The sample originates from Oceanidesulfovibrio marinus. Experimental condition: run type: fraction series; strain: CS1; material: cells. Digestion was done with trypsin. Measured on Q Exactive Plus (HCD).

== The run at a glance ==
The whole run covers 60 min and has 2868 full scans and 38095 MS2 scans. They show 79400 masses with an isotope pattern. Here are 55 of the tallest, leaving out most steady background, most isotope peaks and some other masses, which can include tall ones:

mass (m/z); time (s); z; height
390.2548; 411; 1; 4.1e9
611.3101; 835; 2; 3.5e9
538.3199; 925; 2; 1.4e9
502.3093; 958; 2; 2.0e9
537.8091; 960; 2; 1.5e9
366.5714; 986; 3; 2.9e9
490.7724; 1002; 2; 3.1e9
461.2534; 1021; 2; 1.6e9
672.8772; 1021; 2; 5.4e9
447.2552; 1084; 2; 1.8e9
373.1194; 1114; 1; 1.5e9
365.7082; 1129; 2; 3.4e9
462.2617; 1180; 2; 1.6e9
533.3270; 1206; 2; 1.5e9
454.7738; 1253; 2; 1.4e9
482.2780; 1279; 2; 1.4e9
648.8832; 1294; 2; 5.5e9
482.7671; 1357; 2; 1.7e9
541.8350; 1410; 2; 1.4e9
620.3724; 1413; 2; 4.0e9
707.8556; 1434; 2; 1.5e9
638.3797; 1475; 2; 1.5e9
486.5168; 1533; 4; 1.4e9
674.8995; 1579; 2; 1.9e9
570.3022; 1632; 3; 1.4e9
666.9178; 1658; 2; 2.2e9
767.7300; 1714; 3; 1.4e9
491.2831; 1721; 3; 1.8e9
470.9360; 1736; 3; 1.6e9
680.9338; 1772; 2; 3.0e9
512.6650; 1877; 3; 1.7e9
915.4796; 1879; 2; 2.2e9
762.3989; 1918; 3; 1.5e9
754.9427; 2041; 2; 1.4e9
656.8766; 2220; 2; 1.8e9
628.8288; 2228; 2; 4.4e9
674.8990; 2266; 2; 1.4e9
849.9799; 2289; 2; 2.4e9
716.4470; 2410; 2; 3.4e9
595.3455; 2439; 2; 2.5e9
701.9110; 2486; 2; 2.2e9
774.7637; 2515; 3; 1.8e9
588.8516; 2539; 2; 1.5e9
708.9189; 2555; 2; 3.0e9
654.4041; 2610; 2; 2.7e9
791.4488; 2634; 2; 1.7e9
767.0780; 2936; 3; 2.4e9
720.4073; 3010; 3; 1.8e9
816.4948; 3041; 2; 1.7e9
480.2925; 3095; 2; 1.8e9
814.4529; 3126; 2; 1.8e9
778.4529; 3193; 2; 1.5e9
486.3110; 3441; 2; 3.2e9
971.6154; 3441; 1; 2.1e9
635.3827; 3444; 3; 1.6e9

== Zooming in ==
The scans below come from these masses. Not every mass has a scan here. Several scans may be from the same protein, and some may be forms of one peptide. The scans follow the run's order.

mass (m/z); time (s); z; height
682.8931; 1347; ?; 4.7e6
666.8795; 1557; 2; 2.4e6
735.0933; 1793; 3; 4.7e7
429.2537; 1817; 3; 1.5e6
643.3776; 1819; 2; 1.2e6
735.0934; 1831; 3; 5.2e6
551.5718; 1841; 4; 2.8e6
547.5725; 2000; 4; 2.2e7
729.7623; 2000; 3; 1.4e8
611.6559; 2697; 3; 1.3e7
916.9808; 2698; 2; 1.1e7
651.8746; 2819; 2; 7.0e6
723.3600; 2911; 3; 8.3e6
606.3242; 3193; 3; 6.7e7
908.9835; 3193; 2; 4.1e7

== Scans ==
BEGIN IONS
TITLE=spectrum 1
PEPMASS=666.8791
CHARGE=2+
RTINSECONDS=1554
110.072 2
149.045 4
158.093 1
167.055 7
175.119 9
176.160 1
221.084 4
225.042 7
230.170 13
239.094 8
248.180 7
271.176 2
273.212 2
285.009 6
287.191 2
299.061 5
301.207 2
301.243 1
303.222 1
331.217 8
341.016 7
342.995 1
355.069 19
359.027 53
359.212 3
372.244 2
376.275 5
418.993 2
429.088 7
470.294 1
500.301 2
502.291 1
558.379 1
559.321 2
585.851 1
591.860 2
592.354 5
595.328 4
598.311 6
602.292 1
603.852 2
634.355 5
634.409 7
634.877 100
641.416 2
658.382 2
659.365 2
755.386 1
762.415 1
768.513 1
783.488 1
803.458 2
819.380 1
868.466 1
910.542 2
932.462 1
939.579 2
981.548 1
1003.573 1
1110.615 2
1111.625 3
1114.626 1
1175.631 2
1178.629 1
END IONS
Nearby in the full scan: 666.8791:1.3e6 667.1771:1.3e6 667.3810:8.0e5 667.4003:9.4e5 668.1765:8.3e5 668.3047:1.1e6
Peak identities: 158.093 (y1-NH3); 175.119 (y1); 230.170 (tag ion); 271.176 (y2-NH3); 331.217 (a1); 359.212 (b1); 634.877 (prec-CH4SO²⁺); 755.386 (b5-CH4SO); 819.380 (b5); 868.466 (b6-CH4SO); 910.542 (y8-CH4SO); 932.462 (b6)
Call: (+229.16)-EM(+15.99)QGQLILR
Conf.: uncertain
Source protein: Uncharacterized protein TP-0789 domain-containing protein (DQK91_17320, A0A6P1ZC31), if the peptide is right

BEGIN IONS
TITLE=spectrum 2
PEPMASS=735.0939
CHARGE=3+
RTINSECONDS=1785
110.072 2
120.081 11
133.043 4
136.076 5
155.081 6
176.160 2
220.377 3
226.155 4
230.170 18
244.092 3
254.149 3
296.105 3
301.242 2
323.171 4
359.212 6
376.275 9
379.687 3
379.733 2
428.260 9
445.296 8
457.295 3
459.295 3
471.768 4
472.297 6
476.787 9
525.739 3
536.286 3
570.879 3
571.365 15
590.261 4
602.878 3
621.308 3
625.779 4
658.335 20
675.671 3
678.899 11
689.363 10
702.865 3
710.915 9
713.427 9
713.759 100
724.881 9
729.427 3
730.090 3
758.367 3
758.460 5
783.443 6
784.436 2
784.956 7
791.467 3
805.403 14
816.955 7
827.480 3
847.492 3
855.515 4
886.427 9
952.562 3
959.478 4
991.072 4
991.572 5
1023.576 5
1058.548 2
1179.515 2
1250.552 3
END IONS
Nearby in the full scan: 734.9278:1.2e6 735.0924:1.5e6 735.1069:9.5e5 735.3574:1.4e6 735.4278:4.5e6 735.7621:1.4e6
Peak identities: 230.170 (tag ion); 359.212 (b1); 376.275 (y1); 472.297 (b2); 570.879 (y6-CH4SO²⁺); 571.365 (b3); 602.878 (y6²⁺); 678.899 (b8²⁺); 710.915 (y8²⁺); 713.759 (prec-CH4SO³⁺); 783.443 (b5); 784.956 (y10-CH4SO²⁺); 816.955 (y10²⁺); 847.492 (y5)
Call: (+229.16)-ELVPDSEK(+229.16)PM(+15.99)VQK(+229.16)
Conf.: secure
Source protein: Rubrerythrin (E8L03_07160, A0ABX6NIU7)

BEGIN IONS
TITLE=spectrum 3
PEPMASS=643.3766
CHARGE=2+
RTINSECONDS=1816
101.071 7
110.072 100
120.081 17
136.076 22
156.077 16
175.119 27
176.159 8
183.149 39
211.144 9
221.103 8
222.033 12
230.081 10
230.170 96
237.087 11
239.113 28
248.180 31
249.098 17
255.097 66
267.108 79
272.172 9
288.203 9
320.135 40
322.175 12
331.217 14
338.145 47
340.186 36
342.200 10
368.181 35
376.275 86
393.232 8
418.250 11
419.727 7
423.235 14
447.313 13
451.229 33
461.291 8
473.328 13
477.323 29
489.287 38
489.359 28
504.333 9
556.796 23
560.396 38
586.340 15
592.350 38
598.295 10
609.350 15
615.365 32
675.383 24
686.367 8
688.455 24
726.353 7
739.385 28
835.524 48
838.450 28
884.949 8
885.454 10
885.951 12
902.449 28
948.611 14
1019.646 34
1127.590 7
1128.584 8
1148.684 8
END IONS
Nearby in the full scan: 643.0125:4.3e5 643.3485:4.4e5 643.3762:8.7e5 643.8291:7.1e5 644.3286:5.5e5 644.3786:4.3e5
Peak identities: 101.071 (immonium Q); 110.072 (immonium H); 120.081 (immonium F); 230.170 (tag ion); 239.113 (a2); 249.098 (b2-H2O); 267.108 (b2); 320.135 (b3-H2O); 338.145 (b3); 376.275 (y1); 423.235 (a4); 451.229 (b4); 489.359 (y2); 560.396 (y3); 598.295 (b5); 688.455 (y4); 726.353 (b6); 835.524 (y5); 948.611 (y6); 1019.646 (y7); 1148.684 (y8)
Call: HEAIFQALK(+229.16)
Conf.: secure
Source protein: Rubrerythrin (E8L03_07160, A0ABX6NIU7)

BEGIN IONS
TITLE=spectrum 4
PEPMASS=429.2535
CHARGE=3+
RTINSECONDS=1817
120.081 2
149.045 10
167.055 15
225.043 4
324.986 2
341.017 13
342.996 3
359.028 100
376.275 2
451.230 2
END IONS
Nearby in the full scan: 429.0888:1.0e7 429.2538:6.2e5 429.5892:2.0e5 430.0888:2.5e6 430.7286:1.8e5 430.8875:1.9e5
Peak identities: 120.081 (immonium F); 376.275 (y1); 451.230 (b4)
Call: HEAIFQALK(+229.16)
Conf.: uncertain
Source protein: Rubrerythrin (E8L03_07160, A0ABX6NIU7), if the peptide is right

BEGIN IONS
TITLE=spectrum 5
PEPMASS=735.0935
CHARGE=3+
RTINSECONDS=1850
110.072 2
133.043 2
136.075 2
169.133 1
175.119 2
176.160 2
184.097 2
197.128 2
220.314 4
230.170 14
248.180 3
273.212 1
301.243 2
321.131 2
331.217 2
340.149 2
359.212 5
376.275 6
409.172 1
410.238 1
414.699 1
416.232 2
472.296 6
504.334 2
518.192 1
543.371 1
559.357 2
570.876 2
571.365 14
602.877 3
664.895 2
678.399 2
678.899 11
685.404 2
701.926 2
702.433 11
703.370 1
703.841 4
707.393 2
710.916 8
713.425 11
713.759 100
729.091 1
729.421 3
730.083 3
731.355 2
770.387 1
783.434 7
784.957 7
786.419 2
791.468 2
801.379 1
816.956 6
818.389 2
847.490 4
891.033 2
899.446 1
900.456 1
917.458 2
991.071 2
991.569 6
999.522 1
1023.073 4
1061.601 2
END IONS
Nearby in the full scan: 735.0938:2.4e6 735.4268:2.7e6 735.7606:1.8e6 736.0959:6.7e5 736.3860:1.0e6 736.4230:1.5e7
Same precursor as scan 2. Recurring here: scan 2's b1, b2, b3, y1, y5, y6²⁺, y8²⁺ and y10²⁺.
Peak identities: 230.170 (tag ion); 331.217 (a1); 359.212 (b1); 376.275 (y1); 472.296 (b2); 504.334 (y2); 543.371 (a3); 570.876 (y6-CH4SO²⁺); 571.365 (b3); 602.877 (y6²⁺); 710.916 (y8²⁺); 713.759 (prec-CH4SO³⁺); 729.091 (prec-H2O³⁺); 729.421 (prec-NH3³⁺); 784.957 (y10-CH4SO²⁺); 786.419 (internal PDSEK(+229.16)); 816.956 (y10²⁺); 847.490 (y5); 999.522 (b7)
Call: (+229.16)-ELVPDSEK(+229.16)PM(+15.99)VQK(+229.16)
Conf.: secure
Source protein: Rubrerythrin (E8L03_07160, A0ABX6NIU7)

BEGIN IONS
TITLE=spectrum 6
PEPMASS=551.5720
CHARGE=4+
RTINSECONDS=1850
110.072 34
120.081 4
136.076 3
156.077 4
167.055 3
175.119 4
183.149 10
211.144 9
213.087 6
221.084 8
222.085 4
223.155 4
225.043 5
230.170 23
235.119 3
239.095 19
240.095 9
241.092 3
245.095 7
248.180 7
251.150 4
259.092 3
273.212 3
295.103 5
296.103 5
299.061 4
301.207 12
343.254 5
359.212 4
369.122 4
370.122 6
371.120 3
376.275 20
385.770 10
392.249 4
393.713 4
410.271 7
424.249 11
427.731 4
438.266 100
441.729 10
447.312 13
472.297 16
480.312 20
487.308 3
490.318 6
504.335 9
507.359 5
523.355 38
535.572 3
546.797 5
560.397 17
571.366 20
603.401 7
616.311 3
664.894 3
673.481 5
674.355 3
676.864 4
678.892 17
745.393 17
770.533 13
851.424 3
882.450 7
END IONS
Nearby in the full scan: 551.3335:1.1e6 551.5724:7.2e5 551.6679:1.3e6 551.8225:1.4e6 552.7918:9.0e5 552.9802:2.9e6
The same neutral mass as scan 5, at another charge and at about the same time. The peaks in common include scan 5's b1, b2, b3, y1 and y2.
Peak identities: 230.170 (tag ion); 359.212 (b1); 376.275 (y1); 392.249 (y5-CH4SO²⁺); 424.249 (y5²⁺); 472.297 (b2); 487.308 (y2-NH3); 504.335 (y2); 535.572 (prec-CH4SO⁴⁺); 571.366 (b3); 603.401 (y3); 678.892 (b8²⁺)
Call: (+229.16)-ELVPDSEK(+229.16)PM(+15.99)VQK(+229.16)
Conf.: secure
Source protein: Rubrerythrin (E8L03_07160, A0ABX6NIU7)
Probably mixed in: (+229.16)-VDETAHPLLAK(+229.16) (3+), giving 447.312 (y2); 560.397 (y3); 673.481 (y4); 674.355 (b4); 745.393 (b5); 770.533 (y5); 882.450 (b6)

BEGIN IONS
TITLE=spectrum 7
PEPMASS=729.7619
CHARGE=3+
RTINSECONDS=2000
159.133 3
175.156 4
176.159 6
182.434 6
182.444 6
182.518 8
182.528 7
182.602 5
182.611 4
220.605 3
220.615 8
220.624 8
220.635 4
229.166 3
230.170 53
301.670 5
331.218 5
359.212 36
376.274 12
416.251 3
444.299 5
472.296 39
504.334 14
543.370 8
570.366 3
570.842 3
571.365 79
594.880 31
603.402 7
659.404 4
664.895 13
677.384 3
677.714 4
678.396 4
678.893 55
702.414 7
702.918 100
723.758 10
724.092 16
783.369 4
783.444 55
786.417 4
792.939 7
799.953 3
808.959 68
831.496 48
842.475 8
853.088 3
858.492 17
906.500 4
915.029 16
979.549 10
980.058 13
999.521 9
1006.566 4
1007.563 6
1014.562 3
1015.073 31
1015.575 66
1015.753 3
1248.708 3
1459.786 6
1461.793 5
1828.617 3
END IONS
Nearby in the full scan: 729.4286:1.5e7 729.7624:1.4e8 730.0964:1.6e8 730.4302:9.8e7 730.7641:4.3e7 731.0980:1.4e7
Compared with scan 5, the neutral mass is about 15.99 Da lighter. Recurring here: scan 5's b1, b2, b3, b7, y1 and y2. Shifted by that mass, divided by the ion's charge: that scan's y5 to 831.496, y6²⁺ to 594.880, y8²⁺ to 702.918, y10²⁺ to 808.959.
Peak identities: 230.170 (tag ion); 331.218 (a1); 359.212 (b1); 376.274 (y1); 416.251 (y5²⁺); 444.299 (a2); 472.296 (b2); 504.334 (y2); 543.370 (a3); 571.365 (b3); 594.880 (y6²⁺); 603.402 (y3); 659.404 (y7²⁺); 678.893 (b8²⁺); 702.918 (y8²⁺); 723.758 (prec-H2O³⁺); 724.092 (prec-NH3³⁺); 783.444 (b5); 786.417 (internal PDSEK(+229.16)); 792.939 (b10²⁺); 799.953 (y10-H2O²⁺); 808.959 (y10²⁺); 831.496 (y5); 842.475 (b11²⁺); 858.492 (y11²⁺); 906.500 (b12²⁺); 915.029 (y12²⁺); 999.521 (b7)
Call: (+229.16)-ELVPDSEK(+229.16)PMVQK(+229.16)
Conf.: secure
Source protein: Rubrerythrin (E8L03_07160, A0ABX6NIU7)

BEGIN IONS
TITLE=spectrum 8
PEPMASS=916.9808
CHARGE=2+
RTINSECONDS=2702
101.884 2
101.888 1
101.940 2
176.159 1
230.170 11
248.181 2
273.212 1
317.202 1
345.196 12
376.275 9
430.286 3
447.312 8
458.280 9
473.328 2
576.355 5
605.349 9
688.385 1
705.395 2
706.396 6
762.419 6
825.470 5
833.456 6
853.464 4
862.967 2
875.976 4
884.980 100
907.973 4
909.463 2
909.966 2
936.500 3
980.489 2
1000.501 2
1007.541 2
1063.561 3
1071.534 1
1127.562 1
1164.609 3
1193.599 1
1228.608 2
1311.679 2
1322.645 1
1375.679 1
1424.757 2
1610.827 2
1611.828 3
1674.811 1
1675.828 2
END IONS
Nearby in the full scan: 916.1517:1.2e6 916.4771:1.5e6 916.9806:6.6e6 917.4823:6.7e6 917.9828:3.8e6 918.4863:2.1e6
Peak identities: 230.170 (tag ion); 317.202 (a1); 345.196 (b1); 376.275 (y1); 430.286 (a2); 447.312 (y2); 458.280 (b2); 576.355 (y3); 605.349 (b3); 688.385 (b4-H2O); 705.395 (y4); 706.396 (b4); 762.419 (y5); 825.470 (a5); 833.456 (y6); 853.464 (b5); 884.980 (prec-CH4SO²⁺); 907.973 (prec-H2O²⁺); 936.500 (b6-CH4SO); 980.489 (y7); 1000.501 (b6); 1007.541 (b7-CH4SO); 1063.561 (y8-CH4SO); 1071.534 (b7); 1127.562 (y8); 1164.609 (y9-CH4SO); 1193.599 (b9-CH4SO); 1228.608 (y9); 1311.679 (y10-CH4SO); 1322.645 (b10-CH4SO); 1375.679 (y10); 1424.757 (y11-CH4SO)
Call: (+229.16)-DLFTFM(+15.99)AGEEAK(+229.16)
Conf.: secure
Source protein: Rubrerythrin (E8L03_07160, A0ABX6NIU7)

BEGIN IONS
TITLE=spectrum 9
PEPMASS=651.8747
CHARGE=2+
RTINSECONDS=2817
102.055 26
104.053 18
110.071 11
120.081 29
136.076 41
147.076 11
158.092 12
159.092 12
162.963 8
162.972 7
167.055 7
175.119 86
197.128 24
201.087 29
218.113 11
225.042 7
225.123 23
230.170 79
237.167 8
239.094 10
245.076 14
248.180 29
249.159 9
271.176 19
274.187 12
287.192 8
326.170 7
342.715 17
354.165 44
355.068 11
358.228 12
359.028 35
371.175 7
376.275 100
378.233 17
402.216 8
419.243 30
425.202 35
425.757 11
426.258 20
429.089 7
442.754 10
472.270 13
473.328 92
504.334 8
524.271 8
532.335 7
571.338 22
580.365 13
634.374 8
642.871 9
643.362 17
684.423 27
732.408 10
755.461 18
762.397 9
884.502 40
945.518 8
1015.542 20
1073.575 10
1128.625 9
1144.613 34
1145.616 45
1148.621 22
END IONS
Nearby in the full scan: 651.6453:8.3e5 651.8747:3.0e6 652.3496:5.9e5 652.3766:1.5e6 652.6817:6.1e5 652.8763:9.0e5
Peak identities: 102.055 (immonium E); 104.053 (immonium M); 158.092 (y1-NH3); 175.119 (y1); 230.170 (tag ion); 271.176 (y2-NH3); 287.192 (b1); 358.228 (b2); 402.216 (y3-NH3); 419.243 (y3); 472.270 (b3); 571.338 (b4); 642.871 (prec-H2O²⁺); 643.362 (prec-NH3²⁺); 684.423 (b5); 732.408 (y6); 755.461 (b6); 884.502 (b7); 945.518 (y8); 1015.542 (b8); 1128.625 (b9)
Call: (+229.16)-GANVLAEMLR
Conf.: secure
Source protein: Uncharacterized protein TP-0789 domain-containing protein (DQK91_17320, A0A6P1ZC31)

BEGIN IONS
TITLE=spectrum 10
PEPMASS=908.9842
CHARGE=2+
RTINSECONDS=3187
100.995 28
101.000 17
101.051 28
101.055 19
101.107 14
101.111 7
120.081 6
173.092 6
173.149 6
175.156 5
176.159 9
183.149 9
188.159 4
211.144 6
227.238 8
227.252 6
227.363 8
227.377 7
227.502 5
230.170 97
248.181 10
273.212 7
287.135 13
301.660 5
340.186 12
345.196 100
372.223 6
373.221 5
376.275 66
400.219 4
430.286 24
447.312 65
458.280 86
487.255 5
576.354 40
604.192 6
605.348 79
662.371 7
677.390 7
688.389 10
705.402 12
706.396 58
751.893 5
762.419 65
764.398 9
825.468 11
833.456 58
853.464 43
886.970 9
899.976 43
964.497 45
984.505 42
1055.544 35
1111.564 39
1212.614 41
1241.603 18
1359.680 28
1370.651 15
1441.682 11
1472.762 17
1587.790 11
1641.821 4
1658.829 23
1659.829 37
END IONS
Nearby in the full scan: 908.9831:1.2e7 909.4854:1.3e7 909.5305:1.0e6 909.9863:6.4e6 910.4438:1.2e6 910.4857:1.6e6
Compared with scan 8, the neutral mass is about 15.99 Da lighter. Recurring here: that scan's b4, b5, y1, y2, y3, y4, y5 and y6. Moved by the same mass: scan 8's b6 to 984.505, b7 to 1055.544, y7 to 964.497, y8 to 1111.564, y9 to 1212.614.
Peak identities: 120.081 (immonium F); 230.170 (tag ion); 345.196 (b1); 376.275 (y1); 430.286 (a2); 447.312 (y2); 458.280 (b2); 576.354 (y3); 605.348 (b3); 688.389 (b4-H2O); 705.402 (y4); 706.396 (b4); 762.419 (y5); 825.468 (a5); 833.456 (y6); 853.464 (b5); 899.976 (prec-H2O²⁺); 964.497 (y7); 984.505 (b6); 1055.544 (b7); 1111.564 (y8); 1212.614 (y9); 1241.603 (b9); 1359.680 (y10); 1370.651 (b10); 1441.682 (b11); 1472.762 (y11)
Call: (+229.16)-DLFTFMAGEEAK(+229.16)
Conf.: secure
Source protein: Rubrerythrin (E8L03_07160, A0ABX6NIU7)

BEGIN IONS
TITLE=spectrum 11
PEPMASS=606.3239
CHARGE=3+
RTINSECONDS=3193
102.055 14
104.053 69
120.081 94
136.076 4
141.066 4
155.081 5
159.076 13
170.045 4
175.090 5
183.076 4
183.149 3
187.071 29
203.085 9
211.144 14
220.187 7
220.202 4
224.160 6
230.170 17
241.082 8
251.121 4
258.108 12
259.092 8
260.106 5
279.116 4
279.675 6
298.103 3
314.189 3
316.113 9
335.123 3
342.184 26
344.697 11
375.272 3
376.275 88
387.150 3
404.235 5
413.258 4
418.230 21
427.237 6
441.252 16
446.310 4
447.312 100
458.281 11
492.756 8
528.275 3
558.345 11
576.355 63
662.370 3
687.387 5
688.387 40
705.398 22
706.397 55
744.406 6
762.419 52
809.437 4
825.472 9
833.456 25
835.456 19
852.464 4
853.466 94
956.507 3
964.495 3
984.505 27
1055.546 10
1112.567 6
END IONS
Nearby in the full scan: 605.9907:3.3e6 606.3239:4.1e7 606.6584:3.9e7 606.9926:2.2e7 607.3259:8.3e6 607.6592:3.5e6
Same neutral mass as scan 10, at another charge and at about the same time. The peaks in common include scan 10's b7, y1, y2, y3, y4, y5, y6 and y7.
Peak identities: 102.055 (immonium E); 104.053 (immonium M); 120.081 (immonium F); 159.076 (internal GE-CO); 175.090 (internal MA-CO); 187.071 (internal GE); 203.085 (internal MA); 224.160 (y2²⁺); 230.170 (tag ion); 241.082 (internal EE-H2O); 251.121 (internal FM-CO); 258.108 (internal AGE); 259.092 (internal EE); 260.106 (internal MAG); 279.116 (internal FM); 279.675 (y3-H2O²⁺); 298.103 (internal GEE-H2O); 316.113 (internal GEE); 376.275 (y1); 387.150 (internal AGEE); 447.312 (y2); 458.281 (b2); 558.345 (y3-H2O); 576.355 (y3); 687.387 (y4-H2O); 688.387 (b4-H2O); 705.398 (y4); 706.397 (b4); 744.406 (y5-H2O); 762.419 (y5); 825.472 (a5); 833.456 (y6); 835.456 (b5-H2O); 853.466 (b5); 956.507 (a6); 964.495 (y7); 984.505 (b6); 1055.546 (b7); 1112.567 (b8)
Call: (+229.16)-DLFTFMAGEEAK(+229.16)
Conf.: secure
Source protein: Rubrerythrin (E8L03_07160, A0ABX6NIU7)

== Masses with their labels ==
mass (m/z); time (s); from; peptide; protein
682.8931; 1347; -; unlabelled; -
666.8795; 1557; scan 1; (+229.16)-EM(+15.99)QGQLILR (only a guess); Uncharacterized protein TP-0789 domain-containing protein (A0A6P1ZC31), if the peptide is right
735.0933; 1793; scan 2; (+229.16)-ELVPDSEK(+229.16)PM(+15.99)VQK(+229.16); Rubrerythrin (A0ABX6NIU7)
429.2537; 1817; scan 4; HEAIFQALK(+229.16) (uncertain); Rubrerythrin (A0ABX6NIU7), if the peptide is right
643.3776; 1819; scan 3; HEAIFQALK(+229.16); Rubrerythrin (A0ABX6NIU7)
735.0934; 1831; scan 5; (+229.16)-ELVPDSEK(+229.16)PM(+15.99)VQK(+229.16); Rubrerythrin (A0ABX6NIU7)
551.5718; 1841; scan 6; (+229.16)-ELVPDSEK(+229.16)PM(+15.99)VQK(+229.16); Rubrerythrin (A0ABX6NIU7)
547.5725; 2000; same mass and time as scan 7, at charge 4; (+229.16)-ELVPDSEK(+229.16)PMVQK(+229.16); Rubrerythrin (A0ABX6NIU7)
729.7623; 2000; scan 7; (+229.16)-ELVPDSEK(+229.16)PMVQK(+229.16); Rubrerythrin (A0ABX6NIU7)
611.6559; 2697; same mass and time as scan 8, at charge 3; (+229.16)-DLFTFM(+15.99)AGEEAK(+229.16); Rubrerythrin (A0ABX6NIU7)
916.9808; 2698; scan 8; (+229.16)-DLFTFM(+15.99)AGEEAK(+229.16); Rubrerythrin (A0ABX6NIU7)
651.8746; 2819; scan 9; (+229.16)-GANVLAEMLR; Uncharacterized protein TP-0789 domain-containing protein (A0A6P1ZC31)
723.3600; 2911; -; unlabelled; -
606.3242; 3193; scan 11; (+229.16)-DLFTFMAGEEAK(+229.16); Rubrerythrin (A0ABX6NIU7)
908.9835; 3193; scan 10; (+229.16)-DLFTFMAGEEAK(+229.16); Rubrerythrin (A0ABX6NIU7)

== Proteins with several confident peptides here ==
- Scans 2, 3, 5, 6, 7, 8, 10 and 11: 3 peptides of Rubrerythrin (E8L03_07160, A0ABX6NIU7). These scans cover residues 38-58 and 127-139 of its 157 residues. Scan 4 may belong here too.